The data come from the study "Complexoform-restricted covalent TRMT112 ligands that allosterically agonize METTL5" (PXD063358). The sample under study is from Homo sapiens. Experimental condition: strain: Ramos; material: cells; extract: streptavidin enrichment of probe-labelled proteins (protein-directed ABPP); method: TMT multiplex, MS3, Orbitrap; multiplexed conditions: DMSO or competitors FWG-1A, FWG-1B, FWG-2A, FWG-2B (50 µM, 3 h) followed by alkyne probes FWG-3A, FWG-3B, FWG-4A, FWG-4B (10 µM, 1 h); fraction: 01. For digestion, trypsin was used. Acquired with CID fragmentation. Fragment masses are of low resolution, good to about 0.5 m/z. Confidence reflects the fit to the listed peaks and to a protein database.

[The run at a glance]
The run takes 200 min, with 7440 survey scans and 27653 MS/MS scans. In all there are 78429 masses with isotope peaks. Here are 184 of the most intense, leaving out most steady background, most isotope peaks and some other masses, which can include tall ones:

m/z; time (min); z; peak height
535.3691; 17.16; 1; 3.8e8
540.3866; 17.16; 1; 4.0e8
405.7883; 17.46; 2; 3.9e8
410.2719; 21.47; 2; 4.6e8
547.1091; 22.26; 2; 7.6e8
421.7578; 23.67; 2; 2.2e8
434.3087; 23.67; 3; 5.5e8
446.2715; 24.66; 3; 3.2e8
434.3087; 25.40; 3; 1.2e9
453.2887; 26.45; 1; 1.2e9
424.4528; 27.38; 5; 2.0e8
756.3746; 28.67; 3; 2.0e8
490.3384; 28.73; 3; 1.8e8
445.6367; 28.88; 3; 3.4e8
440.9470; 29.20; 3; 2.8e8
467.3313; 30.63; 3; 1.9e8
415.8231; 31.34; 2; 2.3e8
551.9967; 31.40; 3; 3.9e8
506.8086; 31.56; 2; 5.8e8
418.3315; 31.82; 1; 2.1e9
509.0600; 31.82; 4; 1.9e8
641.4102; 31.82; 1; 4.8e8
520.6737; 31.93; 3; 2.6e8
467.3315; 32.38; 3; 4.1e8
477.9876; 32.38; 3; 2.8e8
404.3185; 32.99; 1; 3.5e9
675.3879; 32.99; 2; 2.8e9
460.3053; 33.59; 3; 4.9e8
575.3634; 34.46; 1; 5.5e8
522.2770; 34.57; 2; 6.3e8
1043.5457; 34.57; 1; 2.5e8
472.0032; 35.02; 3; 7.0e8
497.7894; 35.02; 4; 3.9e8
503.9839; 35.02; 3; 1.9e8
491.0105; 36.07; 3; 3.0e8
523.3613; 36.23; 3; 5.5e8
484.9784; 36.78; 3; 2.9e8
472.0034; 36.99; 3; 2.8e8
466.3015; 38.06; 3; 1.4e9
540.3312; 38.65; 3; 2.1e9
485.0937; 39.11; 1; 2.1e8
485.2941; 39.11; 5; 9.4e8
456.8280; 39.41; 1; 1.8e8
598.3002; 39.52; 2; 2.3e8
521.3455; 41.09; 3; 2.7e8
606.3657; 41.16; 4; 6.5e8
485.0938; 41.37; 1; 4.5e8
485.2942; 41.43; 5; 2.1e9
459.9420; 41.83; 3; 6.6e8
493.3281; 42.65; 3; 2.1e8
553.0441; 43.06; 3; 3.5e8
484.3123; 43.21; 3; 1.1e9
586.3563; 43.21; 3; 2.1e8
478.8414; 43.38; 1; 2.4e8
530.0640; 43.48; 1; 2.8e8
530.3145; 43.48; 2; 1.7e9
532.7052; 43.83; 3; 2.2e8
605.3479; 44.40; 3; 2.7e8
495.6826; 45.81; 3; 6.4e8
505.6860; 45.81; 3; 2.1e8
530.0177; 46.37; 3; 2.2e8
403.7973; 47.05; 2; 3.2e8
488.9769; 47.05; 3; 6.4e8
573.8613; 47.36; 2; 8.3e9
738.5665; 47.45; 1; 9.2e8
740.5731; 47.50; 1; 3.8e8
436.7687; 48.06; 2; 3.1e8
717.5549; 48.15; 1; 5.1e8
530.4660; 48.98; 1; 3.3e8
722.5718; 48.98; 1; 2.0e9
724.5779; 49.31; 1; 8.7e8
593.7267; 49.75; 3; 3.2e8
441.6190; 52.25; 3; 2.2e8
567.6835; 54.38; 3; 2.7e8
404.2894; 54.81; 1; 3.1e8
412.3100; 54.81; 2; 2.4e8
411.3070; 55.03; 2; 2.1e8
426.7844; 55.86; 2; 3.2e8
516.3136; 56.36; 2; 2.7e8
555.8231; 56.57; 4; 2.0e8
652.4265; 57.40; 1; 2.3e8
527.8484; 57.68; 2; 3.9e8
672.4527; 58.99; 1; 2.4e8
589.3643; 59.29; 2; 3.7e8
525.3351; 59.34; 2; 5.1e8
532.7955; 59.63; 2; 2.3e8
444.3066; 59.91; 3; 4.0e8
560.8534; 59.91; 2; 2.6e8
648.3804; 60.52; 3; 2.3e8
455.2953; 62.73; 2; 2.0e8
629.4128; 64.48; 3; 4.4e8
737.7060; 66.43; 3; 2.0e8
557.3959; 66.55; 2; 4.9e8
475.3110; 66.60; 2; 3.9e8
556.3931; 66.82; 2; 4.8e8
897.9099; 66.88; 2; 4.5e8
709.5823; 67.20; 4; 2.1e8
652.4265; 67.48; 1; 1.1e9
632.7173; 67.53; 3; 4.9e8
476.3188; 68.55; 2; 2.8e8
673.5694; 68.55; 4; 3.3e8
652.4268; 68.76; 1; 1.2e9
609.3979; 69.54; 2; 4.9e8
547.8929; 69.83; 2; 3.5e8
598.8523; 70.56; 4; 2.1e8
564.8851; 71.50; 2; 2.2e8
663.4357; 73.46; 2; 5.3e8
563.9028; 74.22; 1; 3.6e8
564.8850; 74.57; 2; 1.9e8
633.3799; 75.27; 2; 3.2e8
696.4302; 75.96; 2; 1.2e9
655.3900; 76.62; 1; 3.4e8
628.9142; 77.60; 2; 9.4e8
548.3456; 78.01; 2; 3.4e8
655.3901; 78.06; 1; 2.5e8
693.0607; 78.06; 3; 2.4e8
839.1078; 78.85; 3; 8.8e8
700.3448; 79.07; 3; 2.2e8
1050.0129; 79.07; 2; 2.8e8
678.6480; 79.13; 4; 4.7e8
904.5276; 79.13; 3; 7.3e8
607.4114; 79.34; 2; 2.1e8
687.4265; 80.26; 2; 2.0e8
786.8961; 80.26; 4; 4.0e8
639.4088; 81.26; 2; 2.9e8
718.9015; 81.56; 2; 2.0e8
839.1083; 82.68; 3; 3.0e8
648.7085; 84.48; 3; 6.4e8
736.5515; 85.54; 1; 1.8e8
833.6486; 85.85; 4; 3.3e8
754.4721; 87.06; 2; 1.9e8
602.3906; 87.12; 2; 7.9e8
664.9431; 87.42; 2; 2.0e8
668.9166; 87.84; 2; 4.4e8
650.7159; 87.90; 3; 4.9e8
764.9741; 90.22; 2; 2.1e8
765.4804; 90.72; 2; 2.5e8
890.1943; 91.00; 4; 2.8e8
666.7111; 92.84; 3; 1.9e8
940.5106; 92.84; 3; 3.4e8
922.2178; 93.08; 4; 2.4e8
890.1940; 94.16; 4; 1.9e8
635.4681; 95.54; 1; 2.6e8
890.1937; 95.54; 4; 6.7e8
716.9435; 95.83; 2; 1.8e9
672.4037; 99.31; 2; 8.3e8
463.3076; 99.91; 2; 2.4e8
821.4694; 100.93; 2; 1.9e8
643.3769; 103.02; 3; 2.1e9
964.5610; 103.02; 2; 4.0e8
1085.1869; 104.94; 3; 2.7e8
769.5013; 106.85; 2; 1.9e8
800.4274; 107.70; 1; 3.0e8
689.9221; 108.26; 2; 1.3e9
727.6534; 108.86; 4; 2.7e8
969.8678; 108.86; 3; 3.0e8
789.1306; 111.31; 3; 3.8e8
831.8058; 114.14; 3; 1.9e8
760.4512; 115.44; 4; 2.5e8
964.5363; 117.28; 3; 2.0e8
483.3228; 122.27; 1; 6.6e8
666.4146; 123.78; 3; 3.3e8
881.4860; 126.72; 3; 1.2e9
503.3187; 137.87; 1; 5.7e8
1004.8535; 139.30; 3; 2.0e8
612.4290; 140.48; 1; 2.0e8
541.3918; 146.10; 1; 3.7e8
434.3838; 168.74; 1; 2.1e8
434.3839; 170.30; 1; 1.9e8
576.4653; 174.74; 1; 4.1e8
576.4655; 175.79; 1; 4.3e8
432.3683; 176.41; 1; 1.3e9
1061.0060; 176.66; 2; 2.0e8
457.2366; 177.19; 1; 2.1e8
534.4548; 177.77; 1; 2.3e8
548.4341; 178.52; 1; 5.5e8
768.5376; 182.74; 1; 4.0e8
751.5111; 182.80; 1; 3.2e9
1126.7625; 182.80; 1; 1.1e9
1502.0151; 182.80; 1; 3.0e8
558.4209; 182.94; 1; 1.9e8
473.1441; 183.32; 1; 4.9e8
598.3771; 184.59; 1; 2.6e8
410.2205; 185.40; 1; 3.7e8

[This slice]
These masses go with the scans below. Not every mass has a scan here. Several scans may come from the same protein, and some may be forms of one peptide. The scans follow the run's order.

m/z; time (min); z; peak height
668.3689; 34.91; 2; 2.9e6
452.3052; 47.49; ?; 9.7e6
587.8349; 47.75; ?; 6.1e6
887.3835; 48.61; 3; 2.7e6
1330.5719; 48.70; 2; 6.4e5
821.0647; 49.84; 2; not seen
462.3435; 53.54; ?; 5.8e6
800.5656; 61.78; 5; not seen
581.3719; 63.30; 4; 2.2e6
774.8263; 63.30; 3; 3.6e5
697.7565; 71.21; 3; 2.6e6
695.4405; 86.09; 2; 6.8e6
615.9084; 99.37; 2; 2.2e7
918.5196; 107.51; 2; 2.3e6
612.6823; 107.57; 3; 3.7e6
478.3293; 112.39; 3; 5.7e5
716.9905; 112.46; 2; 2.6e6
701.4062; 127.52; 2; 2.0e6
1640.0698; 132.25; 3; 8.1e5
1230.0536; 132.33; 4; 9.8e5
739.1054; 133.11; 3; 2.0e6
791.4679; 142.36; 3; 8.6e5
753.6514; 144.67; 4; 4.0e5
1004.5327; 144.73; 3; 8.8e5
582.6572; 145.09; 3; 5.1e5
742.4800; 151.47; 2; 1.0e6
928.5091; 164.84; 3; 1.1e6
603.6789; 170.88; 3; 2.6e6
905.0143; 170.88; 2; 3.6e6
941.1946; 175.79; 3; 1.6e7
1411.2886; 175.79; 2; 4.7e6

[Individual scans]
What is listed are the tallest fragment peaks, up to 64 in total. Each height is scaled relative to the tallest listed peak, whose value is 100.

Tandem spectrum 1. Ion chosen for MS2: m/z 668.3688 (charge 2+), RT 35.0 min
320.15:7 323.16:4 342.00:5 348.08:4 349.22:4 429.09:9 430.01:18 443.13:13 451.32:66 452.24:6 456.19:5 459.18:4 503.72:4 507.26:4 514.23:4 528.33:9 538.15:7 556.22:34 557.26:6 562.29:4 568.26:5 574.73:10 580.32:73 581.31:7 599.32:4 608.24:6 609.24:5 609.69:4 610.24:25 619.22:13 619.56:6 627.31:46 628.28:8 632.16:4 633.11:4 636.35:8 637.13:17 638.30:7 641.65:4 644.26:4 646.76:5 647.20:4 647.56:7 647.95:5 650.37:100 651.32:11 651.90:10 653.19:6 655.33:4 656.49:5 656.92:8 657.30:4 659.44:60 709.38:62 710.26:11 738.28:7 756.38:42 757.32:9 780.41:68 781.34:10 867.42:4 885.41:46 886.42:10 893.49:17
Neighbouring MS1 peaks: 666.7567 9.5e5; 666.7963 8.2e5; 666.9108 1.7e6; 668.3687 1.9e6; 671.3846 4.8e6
Fragment assignments: 451.32 y1 +K(tmtpro); 580.32 y2 +E; 709.38 y3 +E; 780.41 y4 +A; 893.49 y5 +L; 443.13 b4; 556.22 b5 +L; 627.31 b6 +A; 756.38 b7 +E; 885.41 b8 +E; 562.29 y2-H2O; 738.28 b7-H2O; 867.42 b8-H2O; 599.32 a6; 659.44 precursor-H2O++; 452.24 y1 13C; 557.26 b5 13C; 581.31 y2 13C; 628.28 b6 13C; 710.26 y3 13C; 757.32 b7 13C; 781.34 y4 13C; 886.42 b8 13C
Rank 1: AEELLAEEK(tmtpro)
Reliability: 99%
Competing matches: nothing close
From: Dynamin-1-like protein (DNM1L, O00429)

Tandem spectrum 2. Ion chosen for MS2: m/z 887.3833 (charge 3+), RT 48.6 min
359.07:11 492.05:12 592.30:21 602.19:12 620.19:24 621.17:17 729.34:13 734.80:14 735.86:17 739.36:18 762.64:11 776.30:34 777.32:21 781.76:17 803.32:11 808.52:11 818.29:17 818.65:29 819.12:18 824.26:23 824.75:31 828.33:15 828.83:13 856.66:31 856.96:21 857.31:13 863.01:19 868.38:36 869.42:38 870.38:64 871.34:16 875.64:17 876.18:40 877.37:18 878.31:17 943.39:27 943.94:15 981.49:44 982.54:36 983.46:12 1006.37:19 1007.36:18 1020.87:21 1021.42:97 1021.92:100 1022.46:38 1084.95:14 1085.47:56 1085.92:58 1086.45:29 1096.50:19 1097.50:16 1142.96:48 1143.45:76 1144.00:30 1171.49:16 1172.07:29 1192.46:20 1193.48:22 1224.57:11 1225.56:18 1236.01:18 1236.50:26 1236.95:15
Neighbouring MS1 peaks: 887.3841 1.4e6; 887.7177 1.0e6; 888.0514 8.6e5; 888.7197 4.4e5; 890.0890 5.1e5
Fragment assignments: 492.05 y5; 620.19 y6 +Q; 776.30 y7 +R; 1006.37 y9 +ET; 1192.46 y11 +GE; 592.30 b3 +(tmtpro)-GTE; 739.36 b4 +F; 868.38 b5 +E; 981.49 b6 +L; 1096.50 b7 +D; 1224.57 b8 +Q; 734.80 b10++ +DE; 1021.42 b15++; 1085.47 b16++ +Q; 1142.96 b17++ +D; 1171.49 b18++ +G; 1236.01 b19++ +E; 359.07 y4-H2O; 602.19 y6-H2O; 777.32 y7 13C; 1097.50 b7 13C
Rank 1: (tmtpro)-GTEFELDQDEGEETRQDGEDG
Reliability: 99%
Competing matches: nothing close
From: Ras guanyl-releasing protein 3 (RASGRP3, Q8IV61)

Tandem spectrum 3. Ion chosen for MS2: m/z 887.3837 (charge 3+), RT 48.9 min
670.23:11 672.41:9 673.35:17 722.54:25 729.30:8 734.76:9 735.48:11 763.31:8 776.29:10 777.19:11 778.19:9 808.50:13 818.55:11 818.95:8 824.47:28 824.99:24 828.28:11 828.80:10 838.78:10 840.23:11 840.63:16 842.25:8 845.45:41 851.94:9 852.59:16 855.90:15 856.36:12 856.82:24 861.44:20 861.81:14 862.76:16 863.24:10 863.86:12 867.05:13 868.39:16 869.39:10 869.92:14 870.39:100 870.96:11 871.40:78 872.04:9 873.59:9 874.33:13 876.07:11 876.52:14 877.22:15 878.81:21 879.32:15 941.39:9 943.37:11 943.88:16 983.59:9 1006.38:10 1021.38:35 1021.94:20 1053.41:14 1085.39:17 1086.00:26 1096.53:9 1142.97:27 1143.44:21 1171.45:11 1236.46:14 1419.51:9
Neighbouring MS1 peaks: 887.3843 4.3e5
Same precursor as scan 2 and at about the same time. Recurring here: scan 2's b5, b7, b10++, b15++, y7 and y9.
Fragment assignments: 776.29 y7; 877.22 y8 +T; 1006.38 y9 +E; 840.23 y15++; 868.39 b5; 1096.53 b7 +LD; 734.76 b10++ +QDE; 763.31 b11++ +G; 1021.38 b15++; 869.39 b5 13C
Rank 1: (tmtpro)-GTEFELDQDEGEETRQDGEDG
Reliability: 90%
Competing matches: nothing close
From: Ras guanyl-releasing protein 3 (RASGRP3, Q8IV61)

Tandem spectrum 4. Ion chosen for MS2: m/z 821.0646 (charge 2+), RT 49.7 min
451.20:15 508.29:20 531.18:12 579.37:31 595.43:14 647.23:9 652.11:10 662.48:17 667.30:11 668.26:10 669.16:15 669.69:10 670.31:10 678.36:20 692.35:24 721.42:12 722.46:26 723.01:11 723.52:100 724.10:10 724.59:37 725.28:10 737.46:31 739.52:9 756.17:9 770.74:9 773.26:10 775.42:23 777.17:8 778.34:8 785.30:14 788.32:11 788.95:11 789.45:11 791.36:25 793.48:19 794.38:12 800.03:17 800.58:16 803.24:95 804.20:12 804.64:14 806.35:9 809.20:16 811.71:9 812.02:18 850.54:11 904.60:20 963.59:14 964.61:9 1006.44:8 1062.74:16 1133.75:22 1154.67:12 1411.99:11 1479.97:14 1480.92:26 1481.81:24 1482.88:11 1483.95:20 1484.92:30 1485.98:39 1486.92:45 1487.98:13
Fragment assignments: 451.20 y1 +K(tmtpro); 508.29 y2 +G; 579.37 y3 +A; 678.36 y4 +V; 791.36 y5 +I; 904.60 y6 +L; 737.46 b1 +(tmtpro)-K(tmtpro); 850.54 b2 +L; 963.59 b3 +I; 1062.74 b4 +V; 1133.75 b5 +A; 812.02 precursor-H2O++; 964.61 b3 13C
Rank 1: (tmtpro)-K(tmtpro)LIVAGK(tmtpro)
Reliability: 99%
Competing matches: nothing close
From: SRSF protein kinase 1 (SRPK1, Q96SB4)

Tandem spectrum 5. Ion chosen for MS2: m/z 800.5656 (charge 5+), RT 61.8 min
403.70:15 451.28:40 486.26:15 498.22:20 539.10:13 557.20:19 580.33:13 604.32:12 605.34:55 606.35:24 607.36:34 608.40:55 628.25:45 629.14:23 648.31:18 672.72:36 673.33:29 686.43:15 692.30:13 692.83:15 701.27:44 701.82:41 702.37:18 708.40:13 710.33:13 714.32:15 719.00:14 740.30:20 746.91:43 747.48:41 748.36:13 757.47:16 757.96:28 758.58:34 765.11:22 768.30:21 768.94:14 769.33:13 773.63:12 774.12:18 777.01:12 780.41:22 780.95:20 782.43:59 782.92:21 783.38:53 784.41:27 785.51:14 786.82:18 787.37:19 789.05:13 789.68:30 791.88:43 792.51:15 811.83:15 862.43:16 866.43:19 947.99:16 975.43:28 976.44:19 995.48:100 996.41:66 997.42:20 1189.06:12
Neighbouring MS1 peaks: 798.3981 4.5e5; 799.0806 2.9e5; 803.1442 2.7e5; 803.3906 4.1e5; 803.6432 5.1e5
Fragment assignments: 451.28 y1 +K(tmtpro); 580.33 y2 +E; 757.96 y12++; 947.99 y16++; 1189.06 y21++; 648.31 b5; 866.43 b7 +M(ox)A; 995.48 b8 +E; 996.41 b8 13C
Rank 1: (tmtpro)-GGGGDM(ox)AEPSEAGDAPPDDGPPGELGPDGPDGPEEK(tmtpro) via the M+1 peak
Reliability: 90%
Competing matches: nothing close
From: U1 small nuclear ribonucleoprotein 70 kDa (SNRNP70, P08621)

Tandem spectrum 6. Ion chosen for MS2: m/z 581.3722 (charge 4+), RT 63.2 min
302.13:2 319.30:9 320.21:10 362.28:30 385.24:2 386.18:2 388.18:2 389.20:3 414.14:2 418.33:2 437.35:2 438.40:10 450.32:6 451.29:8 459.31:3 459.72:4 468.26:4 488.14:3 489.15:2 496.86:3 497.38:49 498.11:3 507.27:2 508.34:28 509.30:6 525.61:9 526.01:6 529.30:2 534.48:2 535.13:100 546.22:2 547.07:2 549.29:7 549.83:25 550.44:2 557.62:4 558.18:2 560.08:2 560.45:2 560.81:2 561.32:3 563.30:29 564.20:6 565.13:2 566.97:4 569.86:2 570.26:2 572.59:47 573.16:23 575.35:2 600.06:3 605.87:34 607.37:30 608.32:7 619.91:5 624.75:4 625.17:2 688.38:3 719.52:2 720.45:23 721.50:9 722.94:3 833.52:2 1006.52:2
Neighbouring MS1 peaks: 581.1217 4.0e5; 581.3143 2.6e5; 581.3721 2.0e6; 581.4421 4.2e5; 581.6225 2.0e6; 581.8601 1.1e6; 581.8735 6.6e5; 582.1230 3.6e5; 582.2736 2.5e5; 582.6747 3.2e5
Fragment assignments: 451.29 y1 +K(tmtpro); 508.34 y2 +G; 607.37 y3 +V; 720.45 y4 +I; 833.52 y5 +I; 362.28 y7+++ +HN; 619.91 b6++; 688.38 b7++ +H; 497.38 b8+++ +N; 535.13 b9+++ +I; 572.59 b10+++ +I; 605.87 b11+++ +V; 509.30 y2 13C; 608.32 y3 13C; 721.50 y4 13C
Rank 1: (tmtpro)-K(tmtpro)VTTTVHNIIVGK(tmtpro)
Reliability: 99%
Competing matches: nothing close
From: Oxysterol-binding protein 1 (OSBP, P22059)

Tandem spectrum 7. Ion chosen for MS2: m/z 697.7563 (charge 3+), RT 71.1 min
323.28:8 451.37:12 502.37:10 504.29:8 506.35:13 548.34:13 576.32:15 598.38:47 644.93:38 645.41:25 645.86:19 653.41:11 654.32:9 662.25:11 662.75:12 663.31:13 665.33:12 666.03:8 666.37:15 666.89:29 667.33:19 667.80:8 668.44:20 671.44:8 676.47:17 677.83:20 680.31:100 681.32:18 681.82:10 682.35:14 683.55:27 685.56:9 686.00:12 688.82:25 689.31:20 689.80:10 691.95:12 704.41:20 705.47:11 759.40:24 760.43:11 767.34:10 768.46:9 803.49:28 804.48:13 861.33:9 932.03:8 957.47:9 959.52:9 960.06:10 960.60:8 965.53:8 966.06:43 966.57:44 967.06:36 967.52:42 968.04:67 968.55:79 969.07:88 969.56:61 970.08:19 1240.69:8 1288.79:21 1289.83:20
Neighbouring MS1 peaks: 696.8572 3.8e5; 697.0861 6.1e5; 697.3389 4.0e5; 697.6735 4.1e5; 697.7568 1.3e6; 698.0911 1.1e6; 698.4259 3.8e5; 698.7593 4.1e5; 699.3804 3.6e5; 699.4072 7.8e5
Fragment assignments: 662.25 y6; 759.40 y7 +P; 1288.79 y9 +PK(tmtpro); 644.93 y9++; 576.32 b3 +(tmtpro)-GTL; 704.41 b4 +Q; 803.49 b5 +V; 666.89 b7++ +PK(tmtpro); 861.33 b11++; 959.52 b13++ +PV; 548.34 a3; 676.47 a4; 691.95 precursor-H2O+++; 705.47 b4 13C; 760.43 y7 13C; 804.48 b5 13C; 1289.83 y9 13C
Rank 1: (tmtpro)-GTLQVPK(tmtpro)PFSGPVR
Reliability: 99%
Competing matches: nothing close
From: Isoform 1c of Oxysterol-binding protein-related protein 3 (OSBPL3, Q9H4L5-3) (or a close relative)

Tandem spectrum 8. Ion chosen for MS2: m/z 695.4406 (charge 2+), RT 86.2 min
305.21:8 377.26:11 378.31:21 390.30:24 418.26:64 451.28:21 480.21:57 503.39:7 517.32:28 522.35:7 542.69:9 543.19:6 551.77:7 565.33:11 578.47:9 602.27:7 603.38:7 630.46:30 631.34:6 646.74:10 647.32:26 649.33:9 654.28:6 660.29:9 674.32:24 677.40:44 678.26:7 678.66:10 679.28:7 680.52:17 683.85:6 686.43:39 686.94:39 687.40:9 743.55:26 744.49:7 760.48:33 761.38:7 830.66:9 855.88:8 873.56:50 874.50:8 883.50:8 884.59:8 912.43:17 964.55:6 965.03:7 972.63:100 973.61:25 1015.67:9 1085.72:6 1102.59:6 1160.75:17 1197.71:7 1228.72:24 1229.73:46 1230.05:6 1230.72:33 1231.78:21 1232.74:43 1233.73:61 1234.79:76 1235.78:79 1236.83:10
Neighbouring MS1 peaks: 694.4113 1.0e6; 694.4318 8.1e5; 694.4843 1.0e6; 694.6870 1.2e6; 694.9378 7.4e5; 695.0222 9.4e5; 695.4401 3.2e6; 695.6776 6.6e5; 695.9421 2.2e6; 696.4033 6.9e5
Fragment assignments: 647.32 y6; 760.48 y7 +L; 873.56 y8 +L; 972.63 y9 +V; 418.26 b1 +(tmtpro)-I; 517.32 b2 +V; 630.46 b3 +L; 743.55 b4 +L; 830.66 b5 +S; 1015.67 b7 +AN; 1102.59 b8 +S; 1085.72 b8-NH3; 1197.71 b9-H2O; 390.30 a1; 686.94 precursor-H2O++; 631.34 b3 13C; 744.49 b4 13C; 761.38 y7 13C; 874.50 y8 13C; 973.61 y9 13C
Rank 1: (tmtpro)-IVLLSANSIR
Reliability: 99%
Competing matches: nothing close
From: E3 ubiquitin-protein ligase UBR5 (UBR5, O95071)

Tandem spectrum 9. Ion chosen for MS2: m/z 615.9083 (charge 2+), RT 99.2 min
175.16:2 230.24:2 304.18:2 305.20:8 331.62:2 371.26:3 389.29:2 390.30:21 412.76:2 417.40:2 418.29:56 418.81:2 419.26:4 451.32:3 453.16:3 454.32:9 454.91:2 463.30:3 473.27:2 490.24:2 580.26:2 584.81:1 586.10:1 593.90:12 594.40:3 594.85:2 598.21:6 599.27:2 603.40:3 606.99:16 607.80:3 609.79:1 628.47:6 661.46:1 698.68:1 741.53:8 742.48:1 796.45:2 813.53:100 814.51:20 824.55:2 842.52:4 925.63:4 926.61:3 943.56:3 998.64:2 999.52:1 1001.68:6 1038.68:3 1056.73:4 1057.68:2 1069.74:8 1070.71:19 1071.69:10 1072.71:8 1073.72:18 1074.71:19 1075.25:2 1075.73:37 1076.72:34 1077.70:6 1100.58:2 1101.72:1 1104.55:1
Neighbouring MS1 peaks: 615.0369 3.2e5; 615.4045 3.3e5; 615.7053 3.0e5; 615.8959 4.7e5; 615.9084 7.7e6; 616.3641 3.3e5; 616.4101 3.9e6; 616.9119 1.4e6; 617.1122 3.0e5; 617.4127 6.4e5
Fragment assignments: 175.16 y1 +R; 389.29 y3 +TI; 490.24 y4 +T; 603.40 y5 +L; 813.53 y7 +PL; 418.29 b1 +(tmtpro)-I; 628.47 b3 +PL; 741.53 b4 +L; 842.52 b5 +T; 943.56 b6 +T; 1056.73 b7 +I; 371.26 y3-H2O; 925.63 b6-H2O; 1038.68 b7-H2O; 390.30 a1; 606.99 precursor-H2O++; 742.48 b4 13C; 814.51 y7 13C; 1057.68 b7 13C
Rank 1: (tmtpro)-IPLLTTIR
Reliability: 99%
Competing matches: nothing close
From: WD repeat-containing protein 76 (WDR76, Q9H967)

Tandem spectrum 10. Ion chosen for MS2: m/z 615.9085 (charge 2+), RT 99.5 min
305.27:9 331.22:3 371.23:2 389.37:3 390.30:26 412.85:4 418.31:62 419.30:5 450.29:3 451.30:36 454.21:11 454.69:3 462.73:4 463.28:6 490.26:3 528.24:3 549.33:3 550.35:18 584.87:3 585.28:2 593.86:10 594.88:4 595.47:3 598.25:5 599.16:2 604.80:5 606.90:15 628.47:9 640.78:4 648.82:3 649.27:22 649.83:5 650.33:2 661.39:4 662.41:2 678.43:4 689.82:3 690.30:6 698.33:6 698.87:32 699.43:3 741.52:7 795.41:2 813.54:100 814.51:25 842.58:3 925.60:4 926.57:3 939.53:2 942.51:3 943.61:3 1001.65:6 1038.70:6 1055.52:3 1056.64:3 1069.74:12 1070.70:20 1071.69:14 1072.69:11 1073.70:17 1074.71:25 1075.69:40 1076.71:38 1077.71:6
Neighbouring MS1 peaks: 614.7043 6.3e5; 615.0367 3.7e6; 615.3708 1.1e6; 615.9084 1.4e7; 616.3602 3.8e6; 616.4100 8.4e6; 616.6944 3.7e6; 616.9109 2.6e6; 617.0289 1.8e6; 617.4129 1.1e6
The same precursor as scan 9 and at about the same time. Shared peaks include scan 9's b3, b4, b5, b6, b7, y3, y4 and y7.
Fragment assignments: 389.37 y3 +TIR; 490.26 y4 +T; 813.54 y7 +PLL; 418.31 b1 +(tmtpro)-I; 628.47 b3 +PL; 741.52 b4 +L; 842.58 b5 +T; 943.61 b6 +T; 1056.64 b7 +I; 371.23 y3-H2O; 925.60 b6-H2O; 1038.70 b7-H2O; 390.30 a1; 606.90 precursor-H2O++; 419.30 b1 13C; 814.51 y7 13C; 926.57 b6-H2O 13C
Rank 1: (tmtpro)-IPLLTTIR
Reliability: 99%
Competing matches: nothing close
From: WD repeat-containing protein 76 (WDR76, Q9H967)

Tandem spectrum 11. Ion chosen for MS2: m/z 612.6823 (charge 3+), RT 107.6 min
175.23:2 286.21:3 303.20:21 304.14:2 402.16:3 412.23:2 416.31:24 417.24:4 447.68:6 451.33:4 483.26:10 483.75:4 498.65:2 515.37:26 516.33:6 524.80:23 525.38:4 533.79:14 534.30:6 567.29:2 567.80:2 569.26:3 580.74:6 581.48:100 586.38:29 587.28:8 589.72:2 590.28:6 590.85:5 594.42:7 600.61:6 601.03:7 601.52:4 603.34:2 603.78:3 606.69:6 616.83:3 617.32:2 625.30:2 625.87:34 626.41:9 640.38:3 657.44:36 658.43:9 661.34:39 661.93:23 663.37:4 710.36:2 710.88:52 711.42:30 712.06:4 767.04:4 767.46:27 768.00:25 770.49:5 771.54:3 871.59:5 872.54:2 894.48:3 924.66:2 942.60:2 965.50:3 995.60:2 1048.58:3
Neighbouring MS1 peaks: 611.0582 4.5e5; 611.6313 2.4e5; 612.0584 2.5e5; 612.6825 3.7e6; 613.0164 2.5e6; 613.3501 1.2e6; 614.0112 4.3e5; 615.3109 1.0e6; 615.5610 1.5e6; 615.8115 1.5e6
Fragment assignments: 175.23 y1 +R; 303.20 y2 +Q; 416.31 y3 +L; 515.37 y4 +V; 586.38 y5 +A; 657.44 y6 +A; 770.49 y7 +L; 871.59 y8 +T; 942.60 y9 +A; 663.37 b4; 894.48 b6 +C(cam)A; 965.50 b7 +A; 483.26 b7++; 533.79 b8++ +T; 625.87 b10++ +LA; 661.34 b11++ +A; 710.88 b12++ +V; 767.46 b13++ +L; 286.21 y2-NH3; 640.38 y6-NH3; 1048.58 b8-H2O; 524.80 b8-H2O++; 581.48 b9-H2O++; 616.83 b10-H2O++; 417.24 y3 13C; 516.33 y4 13C; 658.43 y6 13C; 771.54 y7 13C; 872.54 y8 13C
Rank 1: (tmtpro)-SASLC(cam)AATLAAVLQR
Reliability: 99%
Competing matches: nothing close
From: Hexokinase-2 (HK2, P52789)

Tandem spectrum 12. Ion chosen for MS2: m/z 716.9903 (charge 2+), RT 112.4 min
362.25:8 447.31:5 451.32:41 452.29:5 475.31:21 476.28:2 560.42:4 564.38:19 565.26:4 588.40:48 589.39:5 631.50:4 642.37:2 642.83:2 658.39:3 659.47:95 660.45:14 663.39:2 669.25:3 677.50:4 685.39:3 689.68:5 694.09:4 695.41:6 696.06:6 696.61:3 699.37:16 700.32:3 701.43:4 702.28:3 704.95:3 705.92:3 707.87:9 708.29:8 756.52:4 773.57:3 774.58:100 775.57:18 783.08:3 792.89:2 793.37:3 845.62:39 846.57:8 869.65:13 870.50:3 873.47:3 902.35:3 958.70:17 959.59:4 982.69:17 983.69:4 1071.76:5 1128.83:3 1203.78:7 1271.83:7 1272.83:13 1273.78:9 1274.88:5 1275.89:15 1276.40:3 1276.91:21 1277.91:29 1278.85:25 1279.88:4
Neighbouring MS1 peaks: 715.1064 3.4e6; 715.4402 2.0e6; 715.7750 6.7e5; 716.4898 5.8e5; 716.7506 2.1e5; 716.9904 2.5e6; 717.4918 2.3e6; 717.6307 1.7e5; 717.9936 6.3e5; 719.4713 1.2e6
Fragment assignments: 451.32 y1 +K(tmtpro); 564.38 y2 +L; 677.50 y3 +L; 774.58 y4 +P; 845.62 y5 +A; 958.70 y6 +L; 1071.76 y7 +L; 362.25 b1 +(tmtpro)-G; 475.31 b2 +L; 588.40 b3 +L; 659.47 b4 +A; 756.52 b5 +P; 869.65 b6 +L; 982.69 b7 +L; 447.31 a2; 560.42 a3; 631.50 a4; 707.87 precursor-H2O++; 452.29 y1 13C; 476.28 b2 13C; 565.26 y2 13C; 589.39 b3 13C; 775.57 y4 13C; 846.57 y5 13C; 870.50 b6 13C; 959.59 y6 13C; 983.69 b7 13C
Rank 1: (tmtpro)-GLLAPLLK(tmtpro)
Reliability: 99%
Competing matches: nothing close
From: Protein associated with UVRAG as autophagy enhancer (RUBCNL, Q9H714)

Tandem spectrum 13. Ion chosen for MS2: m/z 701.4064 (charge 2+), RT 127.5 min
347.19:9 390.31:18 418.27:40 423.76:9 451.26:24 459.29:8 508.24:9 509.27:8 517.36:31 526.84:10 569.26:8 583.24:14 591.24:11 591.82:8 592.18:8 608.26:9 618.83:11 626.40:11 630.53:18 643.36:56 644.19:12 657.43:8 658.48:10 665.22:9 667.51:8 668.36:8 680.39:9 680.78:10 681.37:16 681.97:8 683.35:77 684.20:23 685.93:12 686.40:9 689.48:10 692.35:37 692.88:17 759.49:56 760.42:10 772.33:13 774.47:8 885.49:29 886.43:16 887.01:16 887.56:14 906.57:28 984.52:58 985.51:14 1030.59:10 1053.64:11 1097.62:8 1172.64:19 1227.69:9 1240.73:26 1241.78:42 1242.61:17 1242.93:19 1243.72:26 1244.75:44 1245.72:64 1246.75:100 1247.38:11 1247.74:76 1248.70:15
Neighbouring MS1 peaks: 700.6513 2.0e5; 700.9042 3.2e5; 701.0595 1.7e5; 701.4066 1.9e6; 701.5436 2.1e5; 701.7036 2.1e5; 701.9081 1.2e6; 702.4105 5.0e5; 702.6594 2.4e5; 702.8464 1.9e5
Fragment assignments: 643.36 y5; 772.33 y6 +E; 885.49 y7 +L; 984.52 y8 +V; 418.27 b1 +(tmtpro)-L; 517.36 b2 +V; 630.53 b3 +L; 759.49 b4 +E; 906.57 b5 +F; 1053.64 b6 +F; 1227.69 b8 +SS; 390.31 a1; 692.35 precursor-H2O++; 644.19 y5 13C; 760.42 b4 13C; 886.43 y7 13C; 985.51 y8 13C
Rank 1: (tmtpro)-LVLEFFSSR
Reliability: 99%
Competing matches: nothing close
From: Anaphase-promoting complex subunit 1 (ANAPC1, Q9H1A4)

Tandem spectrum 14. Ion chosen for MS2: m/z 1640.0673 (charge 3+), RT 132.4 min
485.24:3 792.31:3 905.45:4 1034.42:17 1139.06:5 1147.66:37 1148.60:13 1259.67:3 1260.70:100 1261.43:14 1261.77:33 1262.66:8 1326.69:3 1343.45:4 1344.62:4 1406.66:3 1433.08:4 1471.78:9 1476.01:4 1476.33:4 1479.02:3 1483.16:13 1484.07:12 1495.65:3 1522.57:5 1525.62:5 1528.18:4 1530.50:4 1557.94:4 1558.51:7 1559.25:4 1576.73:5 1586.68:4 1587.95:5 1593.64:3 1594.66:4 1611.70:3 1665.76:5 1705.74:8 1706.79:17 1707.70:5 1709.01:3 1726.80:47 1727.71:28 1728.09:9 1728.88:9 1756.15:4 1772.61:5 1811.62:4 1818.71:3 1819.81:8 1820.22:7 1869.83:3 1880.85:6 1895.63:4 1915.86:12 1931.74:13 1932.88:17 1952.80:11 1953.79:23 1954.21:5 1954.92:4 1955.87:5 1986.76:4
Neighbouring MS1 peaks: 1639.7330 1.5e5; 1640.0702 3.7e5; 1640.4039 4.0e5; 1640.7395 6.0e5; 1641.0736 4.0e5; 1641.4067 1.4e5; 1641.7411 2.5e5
Fragment assignments: 1726.80 y16; 1952.80 y18 +PE; 792.31 b4; 905.45 b5 +I; 1034.42 b6 +E; 1147.66 b7 +I; 1260.70 b8 +I; 1728.09 b12; 1483.16 b22++; 1611.70 y15-H2O; 1148.60 b7 13C; 1727.71 y16 13C
Rank 1: (tmtpro)-NEEDIEIIPIQEEEEEETETNFPEPPQDQESSPIENDSSP via the M+1 peak
Reliability: 55%
Competing matches: nothing close
From: B-lymphocyte antigen CD20 (MS4A1, P11836), if the peptide is right

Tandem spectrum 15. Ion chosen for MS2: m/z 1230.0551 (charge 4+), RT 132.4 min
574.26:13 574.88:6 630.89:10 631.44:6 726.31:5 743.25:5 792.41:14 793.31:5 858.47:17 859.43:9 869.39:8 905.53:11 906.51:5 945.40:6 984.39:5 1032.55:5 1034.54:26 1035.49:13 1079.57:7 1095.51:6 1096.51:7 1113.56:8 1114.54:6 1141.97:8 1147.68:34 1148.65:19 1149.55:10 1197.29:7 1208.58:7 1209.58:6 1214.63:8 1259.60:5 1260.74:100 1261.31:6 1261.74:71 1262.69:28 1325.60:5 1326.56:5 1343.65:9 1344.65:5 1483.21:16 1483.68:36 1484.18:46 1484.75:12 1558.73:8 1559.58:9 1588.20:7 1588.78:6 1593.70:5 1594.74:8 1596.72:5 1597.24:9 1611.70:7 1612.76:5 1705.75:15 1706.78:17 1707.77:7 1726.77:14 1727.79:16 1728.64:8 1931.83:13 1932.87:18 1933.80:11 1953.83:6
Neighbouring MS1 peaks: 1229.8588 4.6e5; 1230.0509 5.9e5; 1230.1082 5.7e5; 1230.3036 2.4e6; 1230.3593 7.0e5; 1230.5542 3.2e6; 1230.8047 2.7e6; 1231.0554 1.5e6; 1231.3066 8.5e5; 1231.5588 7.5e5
Fragment assignments: 858.47 y8; 945.40 y9 +S; 1032.55 y10 +S; 1726.77 y16; 792.41 b4; 905.53 b5 +I; 1034.54 b6 +E; 1147.68 b7 +I; 1260.74 b8 +I; 630.89 b8++; 1483.68 b22++; 1611.70 y15-H2O; 1343.65 b20-H2O++; 793.31 b4 13C; 859.43 y8 13C; 906.51 b5 13C; 1035.49 b6 13C; 1148.65 b7 13C; 1727.79 y16 13C
Rank 1: (tmtpro)-NEEDIEIIPIQEEEEEETETNFPEPPQDQESSPIENDSSP
Reliability: 90%
Competing matches: nothing close
From: B-lymphocyte antigen CD20 (MS4A1, P11836)

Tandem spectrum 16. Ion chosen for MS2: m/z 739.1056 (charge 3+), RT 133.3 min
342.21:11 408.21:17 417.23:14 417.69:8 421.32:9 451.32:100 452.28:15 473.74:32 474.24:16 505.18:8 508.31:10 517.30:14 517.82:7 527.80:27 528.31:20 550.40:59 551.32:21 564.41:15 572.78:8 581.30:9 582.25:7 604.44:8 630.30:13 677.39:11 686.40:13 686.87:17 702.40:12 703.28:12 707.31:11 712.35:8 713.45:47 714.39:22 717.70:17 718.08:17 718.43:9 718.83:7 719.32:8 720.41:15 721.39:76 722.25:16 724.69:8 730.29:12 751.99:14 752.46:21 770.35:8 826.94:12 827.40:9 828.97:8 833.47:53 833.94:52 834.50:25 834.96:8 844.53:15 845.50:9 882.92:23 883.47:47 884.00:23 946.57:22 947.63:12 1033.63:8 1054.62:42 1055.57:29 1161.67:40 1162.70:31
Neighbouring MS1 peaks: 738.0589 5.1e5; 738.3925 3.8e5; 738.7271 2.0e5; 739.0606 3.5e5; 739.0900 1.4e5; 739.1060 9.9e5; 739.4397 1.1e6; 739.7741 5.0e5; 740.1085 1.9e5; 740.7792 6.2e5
Fragment assignments: 451.32 y1 +K(tmtpro); 550.40 y2 +V; 713.45 y3 +Y; 844.53 y4 +M; 1054.62 y6 +PL; 527.80 y6++; 884.00 y13++; 720.41 b5; 946.57 b7 +IL; 473.74 b7++; 1033.63 b8 +S; 517.30 b8++; 1161.67 b9 +Q; 581.30 b9++; 686.87 b11++ +PL; 751.99 b12++ +M; 833.94 b13++ +Y; 883.47 b14++ +V; 702.40 b5-H2O; 508.31 b8-H2O++; 677.39 b11-H2O++; 421.32 a2; 452.28 y1 13C; 551.32 y2 13C; 714.39 y3 13C; 845.50 y4 13C; 947.63 b7 13C; 1055.57 y6 13C; 1162.70 b9 13C
Rank 1: (tmtpro)-GSGLTILSQPLMYVK(tmtpro)
Reliability: 99%
Competing matches: nothing close
From: Mitochondrial carrier homolog 2 (MTCH2, Q9Y6C9)

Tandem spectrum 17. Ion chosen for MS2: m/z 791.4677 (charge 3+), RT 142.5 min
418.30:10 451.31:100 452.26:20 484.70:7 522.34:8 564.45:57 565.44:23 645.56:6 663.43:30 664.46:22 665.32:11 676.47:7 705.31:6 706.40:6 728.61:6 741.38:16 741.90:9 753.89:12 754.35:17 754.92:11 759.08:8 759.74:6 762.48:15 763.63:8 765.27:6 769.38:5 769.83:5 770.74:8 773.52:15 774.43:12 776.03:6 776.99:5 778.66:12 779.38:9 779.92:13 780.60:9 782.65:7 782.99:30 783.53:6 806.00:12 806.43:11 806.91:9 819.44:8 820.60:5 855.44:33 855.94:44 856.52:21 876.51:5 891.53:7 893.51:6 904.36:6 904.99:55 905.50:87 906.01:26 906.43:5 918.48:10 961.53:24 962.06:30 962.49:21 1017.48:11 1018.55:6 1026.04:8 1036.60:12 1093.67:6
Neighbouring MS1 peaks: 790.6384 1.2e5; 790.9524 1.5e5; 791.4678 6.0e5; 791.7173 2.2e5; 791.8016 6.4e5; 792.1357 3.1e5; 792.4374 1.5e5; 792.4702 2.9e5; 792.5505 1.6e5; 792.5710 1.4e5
Fragment assignments: 451.31 y1 +K(tmtpro); 564.45 y2 +L; 663.43 y3 +V; 762.48 y4 +V; 891.53 y5 +E; 418.30 b1 +(tmtpro)-I; 1036.60 b6; 1093.67 b7 +G; 741.38 b10++ +PQY; 806.00 b11++ +E; 855.94 b12++ +V; 961.53 b14++ +VL; 904.99 b13++ or y13++; 452.26 y1 13C; 763.63 y4 13C
Rank 1: (tmtpro)-IFVQPFGPQYEVVLK(tmtpro)
Reliability: 99%
Competing matches: nothing close
From: Centrosomal protein of 192 kDa (CEP192, Q8TEP8)

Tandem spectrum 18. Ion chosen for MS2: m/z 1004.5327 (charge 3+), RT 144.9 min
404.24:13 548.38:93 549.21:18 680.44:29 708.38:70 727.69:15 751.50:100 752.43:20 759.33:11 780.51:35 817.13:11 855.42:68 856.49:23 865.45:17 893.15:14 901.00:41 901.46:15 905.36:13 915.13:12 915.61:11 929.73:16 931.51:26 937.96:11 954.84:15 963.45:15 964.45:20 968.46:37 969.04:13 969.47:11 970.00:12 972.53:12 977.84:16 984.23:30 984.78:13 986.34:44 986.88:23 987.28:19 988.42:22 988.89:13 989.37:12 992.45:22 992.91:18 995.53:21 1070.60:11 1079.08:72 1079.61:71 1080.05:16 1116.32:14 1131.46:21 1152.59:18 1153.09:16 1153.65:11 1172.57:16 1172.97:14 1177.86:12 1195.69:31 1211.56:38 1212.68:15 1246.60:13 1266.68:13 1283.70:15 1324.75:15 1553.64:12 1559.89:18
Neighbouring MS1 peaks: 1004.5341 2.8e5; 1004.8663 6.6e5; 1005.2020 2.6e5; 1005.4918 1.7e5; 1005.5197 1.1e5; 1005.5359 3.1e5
Fragment assignments: 548.38 y2 +PK(tmtpro); 708.38 y3 +C(cam); 855.42 y4 +M(ox); 968.46 y5 +L; 1211.56 y7 +DQ; 1324.75 y8 +L; 865.45 y11++ +NYQ; 404.24 b1 +(tmtpro)-V; 680.44 b3 +YL; 751.50 b4 +A; 995.53 b6 +PF; 1195.69 b8 +SL; 1559.89 b11 +SNY; 780.51 b11++; 901.00 b13++ +QL; 1079.08 b16++ +DQL; 1152.59 b17++ +M(ox); 549.21 y2 13C; 752.43 b4 13C; 856.49 y4 13C; 1212.68 y7 13C
Rank 1: (tmtpro)-VYLAPFSLSNYQLDQLM(ox)C(cam)PK(tmtpro)
Reliability: 99%
Competing matches: nothing close
From: WD repeat-containing protein 76 (WDR76, Q9H967)

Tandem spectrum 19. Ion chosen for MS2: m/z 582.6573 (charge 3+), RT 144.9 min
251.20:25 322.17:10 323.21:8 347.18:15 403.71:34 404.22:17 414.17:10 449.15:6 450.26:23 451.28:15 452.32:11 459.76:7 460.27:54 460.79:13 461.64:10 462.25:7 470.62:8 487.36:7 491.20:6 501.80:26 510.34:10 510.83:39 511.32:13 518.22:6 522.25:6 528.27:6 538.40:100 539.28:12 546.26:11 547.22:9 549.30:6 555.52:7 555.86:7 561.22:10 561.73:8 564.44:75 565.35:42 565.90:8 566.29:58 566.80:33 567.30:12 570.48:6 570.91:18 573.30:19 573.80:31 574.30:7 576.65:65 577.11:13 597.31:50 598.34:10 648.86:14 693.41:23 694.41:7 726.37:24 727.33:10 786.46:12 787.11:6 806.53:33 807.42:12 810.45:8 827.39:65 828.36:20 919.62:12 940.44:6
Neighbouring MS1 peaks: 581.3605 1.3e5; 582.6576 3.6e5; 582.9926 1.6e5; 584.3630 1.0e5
Fragment assignments: 322.17 y2 +M(ox)R; 450.26 y3 +Q; 597.31 y4 +F; 726.37 y5 +E; 827.39 y6 +T; 414.17 y6++; 940.44 y7 +L; 470.62 y7++; 693.41 b3 +(tmtpro)-FIQ; 806.53 b4 +L; 919.62 b5 +L; 460.27 b5++; 510.83 b6++ +T; 648.86 b8++ +EF; 786.46 b10++ +QM(ox); 810.45 y6-NH3; 501.80 b6-H2O++; 566.29 b7-H2O++; 576.65 precursor-H2O+++; 598.34 y4 13C; 694.41 b3 13C; 727.33 y5 13C; 807.42 b4 13C; 828.36 y6 13C
Rank 1: (tmtpro)-FIQLLTEFQM(ox)R
Reliability: 99%
Competing matches: nothing close
From: ATPase family AAA domain-containing protein 5 (ATAD5, Q96QE3)

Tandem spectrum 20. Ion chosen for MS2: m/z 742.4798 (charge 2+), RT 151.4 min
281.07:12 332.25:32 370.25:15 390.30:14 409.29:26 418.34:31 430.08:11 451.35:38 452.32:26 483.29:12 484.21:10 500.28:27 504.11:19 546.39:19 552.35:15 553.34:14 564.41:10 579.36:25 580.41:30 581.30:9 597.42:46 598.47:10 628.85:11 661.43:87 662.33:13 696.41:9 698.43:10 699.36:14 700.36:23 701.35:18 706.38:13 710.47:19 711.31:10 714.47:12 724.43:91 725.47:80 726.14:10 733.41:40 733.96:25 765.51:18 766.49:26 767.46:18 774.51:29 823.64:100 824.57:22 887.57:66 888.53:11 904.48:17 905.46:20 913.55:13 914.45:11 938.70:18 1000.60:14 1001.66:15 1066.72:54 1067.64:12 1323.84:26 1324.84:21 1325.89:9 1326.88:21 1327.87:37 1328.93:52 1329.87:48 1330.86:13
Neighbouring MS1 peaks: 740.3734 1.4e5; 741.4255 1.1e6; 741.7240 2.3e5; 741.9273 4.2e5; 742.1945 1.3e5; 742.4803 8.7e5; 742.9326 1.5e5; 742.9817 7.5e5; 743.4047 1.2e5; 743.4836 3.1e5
Fragment assignments: 500.28 y4; 597.42 y5 +P; 710.47 y6 +I; 823.64 y7 +L; 938.70 y8 +D; 1066.72 y9 +Q; 418.34 b1 +(tmtpro)-I; 546.39 b2 +Q; 661.43 b3 +D; 774.51 b4 +L; 887.57 b5 +I; 580.41 y5-NH3; 390.30 a1; 733.41 precursor-H2O++; 581.30 y5-NH3 13C; 598.47 y5 13C; 662.33 b3 13C; 711.31 y6 13C; 824.57 y7 13C; 888.53 b5 13C; 1067.64 y9 13C
Rank 1: (tmtpro)-IQDLIPVLLR
Reliability: 99%
Competing matches: nothing close
From: Atypical kinase COQ8B, mitochondrial (COQ8B, Q96D53)

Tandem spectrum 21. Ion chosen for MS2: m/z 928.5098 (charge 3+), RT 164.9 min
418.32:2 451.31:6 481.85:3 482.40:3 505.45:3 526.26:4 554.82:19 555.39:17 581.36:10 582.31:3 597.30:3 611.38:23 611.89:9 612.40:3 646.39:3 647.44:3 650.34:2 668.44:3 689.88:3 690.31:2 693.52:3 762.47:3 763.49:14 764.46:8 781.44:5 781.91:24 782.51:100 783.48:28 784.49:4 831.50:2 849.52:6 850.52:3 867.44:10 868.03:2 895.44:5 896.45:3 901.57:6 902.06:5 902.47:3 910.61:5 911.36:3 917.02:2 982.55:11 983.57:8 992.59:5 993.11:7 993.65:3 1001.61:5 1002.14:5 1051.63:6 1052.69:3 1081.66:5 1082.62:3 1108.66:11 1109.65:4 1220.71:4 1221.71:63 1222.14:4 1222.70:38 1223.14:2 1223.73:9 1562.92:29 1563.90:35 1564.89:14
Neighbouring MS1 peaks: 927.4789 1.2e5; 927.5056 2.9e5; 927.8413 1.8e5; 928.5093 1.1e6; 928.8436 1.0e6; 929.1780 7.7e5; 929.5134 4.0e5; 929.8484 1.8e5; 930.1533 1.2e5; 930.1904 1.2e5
Fragment assignments: 451.31 y3 +FER; 782.51 y6 +PSF; 895.44 y7 +L; 982.55 y8 +S; 1081.66 y9 +V; 689.88 y12++ +PSL; 1562.92 y14 +PS; 781.91 y14++; 418.32 b1 +(tmtpro)-L; 505.45 b2 +S; 693.52 b4 +ST; 867.44 b6 +SS; 1051.63 b8 +LA; 1108.66 b9 +G; 554.82 b9++; 1221.71 b10 +I; 611.38 b10++; 901.57 b16++; 1001.61 b18++ +SL; 581.36 y4-NH3; 668.44 y5-NH3; 762.47 b5-H2O; 763.49 b5-NH3; 849.52 b6-H2O; 992.59 b18-H2O++; 582.31 y4-NH3 13C; 783.48 y6 13C; 850.52 b6-H2O 13C; 896.45 y7 13C; 983.57 y8 13C; 1052.69 b8 13C; 1082.62 y9 13C; 1109.65 b9 13C; 1563.90 y14 13C
Rank 1: (tmtpro)-LSSTSSLAGIPSPSLVSLPSFFER
Reliability: 99%
Competing matches: nothing close
From: Protein ECT2 (ECT2, Q9H8V3)

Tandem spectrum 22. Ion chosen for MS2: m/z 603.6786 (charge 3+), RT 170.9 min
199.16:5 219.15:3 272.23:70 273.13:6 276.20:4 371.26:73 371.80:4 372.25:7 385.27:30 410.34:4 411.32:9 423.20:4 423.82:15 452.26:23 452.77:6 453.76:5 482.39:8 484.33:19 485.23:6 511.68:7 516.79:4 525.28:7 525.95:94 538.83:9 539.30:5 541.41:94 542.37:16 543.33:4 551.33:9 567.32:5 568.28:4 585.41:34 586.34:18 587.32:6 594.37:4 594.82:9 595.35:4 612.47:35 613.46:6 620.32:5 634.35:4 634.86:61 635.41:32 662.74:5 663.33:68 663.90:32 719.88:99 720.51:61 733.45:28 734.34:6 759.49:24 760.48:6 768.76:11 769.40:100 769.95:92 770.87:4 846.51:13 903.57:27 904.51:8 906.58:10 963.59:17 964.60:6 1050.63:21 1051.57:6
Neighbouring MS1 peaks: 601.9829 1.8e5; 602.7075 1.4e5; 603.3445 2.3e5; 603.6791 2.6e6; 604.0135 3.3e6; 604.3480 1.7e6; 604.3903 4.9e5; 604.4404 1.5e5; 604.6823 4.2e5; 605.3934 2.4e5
Fragment assignments: 272.23 y2 +PR; 371.26 y3 +V; 484.33 y4 +L; 541.41 y5 +G; 612.47 y6 +A; 759.49 y7 +F; 906.58 y8 +F; 963.59 y9 +G; 482.39 y9++; 538.83 y10++ +L; 620.32 b3 +(tmtpro)-EEG; 733.45 b4 +I; 846.51 b5 +L; 423.82 b5++; 903.57 b6 +G; 452.26 b6++; 1050.63 b7 +F; 525.95 b7++; 634.86 b9++ +FA; 663.33 b10++ +G; 719.88 b11++ +L; 769.40 b12++ +V; 516.79 b7-H2O++; 485.23 y4 13C; 542.37 y5 13C; 613.46 y6 13C; 734.34 b4 13C; 904.51 b6 13C; 964.60 y9 13C; 1051.57 b7 13C
Rank 1: (tmtpro)-EEGILGFFAGLVPR
Reliability: 99%
Competing matches: nothing close
From: Mitochondrial carrier homolog 2 (MTCH2, Q9Y6C9)

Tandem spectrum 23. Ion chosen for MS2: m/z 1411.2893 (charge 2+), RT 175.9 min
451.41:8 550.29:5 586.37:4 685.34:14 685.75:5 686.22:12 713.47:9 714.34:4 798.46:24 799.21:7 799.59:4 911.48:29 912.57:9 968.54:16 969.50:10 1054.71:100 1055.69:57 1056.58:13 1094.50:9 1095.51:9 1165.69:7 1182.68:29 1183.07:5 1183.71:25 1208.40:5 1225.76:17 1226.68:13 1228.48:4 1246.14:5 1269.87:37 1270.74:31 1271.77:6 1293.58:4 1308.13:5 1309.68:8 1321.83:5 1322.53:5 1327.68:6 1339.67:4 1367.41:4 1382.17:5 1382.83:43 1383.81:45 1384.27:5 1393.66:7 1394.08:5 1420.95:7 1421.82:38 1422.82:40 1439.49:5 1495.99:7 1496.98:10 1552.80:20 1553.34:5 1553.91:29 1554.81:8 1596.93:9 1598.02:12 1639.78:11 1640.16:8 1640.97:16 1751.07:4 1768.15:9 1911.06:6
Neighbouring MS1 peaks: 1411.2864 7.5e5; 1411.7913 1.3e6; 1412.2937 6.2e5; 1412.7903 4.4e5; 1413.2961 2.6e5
Relative to scan 16, this peptide measures about 606.27 Da heavier. Recurring here: that scan's y1, y2, y3 and y6. Moved by the same mass: scan 16's b7 to 1552.80 (b16 here), b8 to 1639.78 (b17 here), b9 to 1768.15 (b18 here).
Fragment assignments: 451.41 y1 +K(tmtpro); 550.29 y2 +V; 713.47 y3 +Y; 1054.71 y6 +PLM; 1182.68 y7 +Q; 1269.87 y8 +S; 1382.83 y9 +L; 1495.99 y10 +I; 1596.93 y11 +T; 1911.06 y15; 586.37 b6; 685.34 b7 +V; 798.46 b8 +L; 911.48 b9 +L; 968.54 b10 +G; 1225.76 b13 +SGL; 1552.80 b16 +TIL; 1639.78 b17 +S; 1768.15 b18 +Q; 1165.69 y7-NH3; 1094.50 b12-H2O; 1309.68 b14-NH3; 1421.82 b15-H2O; 1422.82 b15-NH3; 1751.07 b18-NH3; 714.34 y3 13C; 912.57 b9 13C; 969.50 b10 13C; 1055.69 y6 13C; 1226.68 b13 13C; 1270.74 y8 13C; 1383.81 y9 13C
Rank 1: (ac)-ADAASQVLLGSGLTILSQPLMYVK(tmtpro)
Reliability: 99%
Competing matches: nothing close
From: Mitochondrial carrier homolog 2 (MTCH2, Q9Y6C9)

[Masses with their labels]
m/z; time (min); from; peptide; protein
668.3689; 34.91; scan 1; AEELLAEEK(tmtpro); DNM1L
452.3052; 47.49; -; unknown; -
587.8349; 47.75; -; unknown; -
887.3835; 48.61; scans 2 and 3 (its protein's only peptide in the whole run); (tmtpro)-GTEFELDQDEGEETRQDGEDG; RASGRP3 (rests on one peptide)
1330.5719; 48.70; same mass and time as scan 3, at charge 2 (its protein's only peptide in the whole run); (tmtpro)-GTEFELDQDEGEETRQDGEDG; RASGRP3 (rests on one peptide)
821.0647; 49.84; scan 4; (tmtpro)-K(tmtpro)LIVAGK(tmtpro); SRPK1
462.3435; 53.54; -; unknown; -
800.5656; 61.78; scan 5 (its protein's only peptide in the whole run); (tmtpro)-GGGGDM(ox)AEPSEAGDAPPDDGPPGELGPDGPDGPEEK(tmtpro) via the M+1 peak; SNRNP70 (rests on one peptide)
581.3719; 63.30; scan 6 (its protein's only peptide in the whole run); (tmtpro)-K(tmtpro)VTTTVHNIIVGK(tmtpro); OSBP (rests on one peptide)
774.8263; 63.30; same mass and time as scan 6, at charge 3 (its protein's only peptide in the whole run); (tmtpro)-K(tmtpro)VTTTVHNIIVGK(tmtpro); OSBP (rests on one peptide)
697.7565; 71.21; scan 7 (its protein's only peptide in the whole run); (tmtpro)-GTLQVPK(tmtpro)PFSGPVR; OSBPL3 (or a close relative) (rests on one peptide)
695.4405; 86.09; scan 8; (tmtpro)-IVLLSANSIR; UBR5
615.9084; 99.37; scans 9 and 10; (tmtpro)-IPLLTTIR; WDR76
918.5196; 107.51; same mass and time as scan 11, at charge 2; (tmtpro)-SASLC(cam)AATLAAVLQR; HK2
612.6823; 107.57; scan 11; (tmtpro)-SASLC(cam)AATLAAVLQR; HK2
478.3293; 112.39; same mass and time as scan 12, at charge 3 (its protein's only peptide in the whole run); (tmtpro)-GLLAPLLK(tmtpro); RUBCNL (rests on one peptide)
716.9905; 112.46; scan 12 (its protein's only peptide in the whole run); (tmtpro)-GLLAPLLK(tmtpro); RUBCNL (rests on one peptide)
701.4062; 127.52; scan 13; (tmtpro)-LVLEFFSSR; ANAPC1
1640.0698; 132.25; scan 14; (tmtpro)-NEEDIEIIPIQEEEEEETETNFPEPPQDQESSPIENDSSP via the M+1 peak (uncertain); MS4A1, if the peptide is right
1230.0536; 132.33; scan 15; (tmtpro)-NEEDIEIIPIQEEEEEETETNFPEPPQDQESSPIENDSSP; MS4A1
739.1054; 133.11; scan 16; (tmtpro)-GSGLTILSQPLMYVK(tmtpro); MTCH2
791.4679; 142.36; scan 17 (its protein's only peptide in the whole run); (tmtpro)-IFVQPFGPQYEVVLK(tmtpro); CEP192 (rests on one peptide)
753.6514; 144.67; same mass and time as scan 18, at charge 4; (tmtpro)-VYLAPFSLSNYQLDQLM(ox)C(cam)PK(tmtpro); WDR76
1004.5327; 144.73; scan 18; (tmtpro)-VYLAPFSLSNYQLDQLM(ox)C(cam)PK(tmtpro); WDR76
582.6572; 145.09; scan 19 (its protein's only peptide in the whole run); (tmtpro)-FIQLLTEFQM(ox)R; ATAD5 (rests on one peptide)
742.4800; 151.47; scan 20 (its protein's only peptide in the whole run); (tmtpro)-IQDLIPVLLR; COQ8B (rests on one peptide)
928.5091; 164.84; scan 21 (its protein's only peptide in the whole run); (tmtpro)-LSSTSSLAGIPSPSLVSLPSFFER; ECT2 (rests on one peptide)
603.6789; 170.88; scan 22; (tmtpro)-EEGILGFFAGLVPR; MTCH2
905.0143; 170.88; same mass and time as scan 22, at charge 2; (tmtpro)-EEGILGFFAGLVPR; MTCH2
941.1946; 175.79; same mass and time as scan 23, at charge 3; (ac)-ADAASQVLLGSGLTILSQPLMYVK(tmtpro); MTCH2
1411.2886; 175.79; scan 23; (ac)-ADAASQVLLGSGLTILSQPLMYVK(tmtpro); MTCH2

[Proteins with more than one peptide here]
- Scans 9, 10 and 18: 2 peptides of WD repeat-containing protein 76 (WDR76, Q9H967). These scans cover residues 49-68 and 532-539 of its 626 residues.
- Scans 16, 22 and 23: 3 peptides of Mitochondrial carrier homolog 2 (MTCH2, Q9Y6C9). These scans cover residues 2-25 and 172-185 of its 303 residues.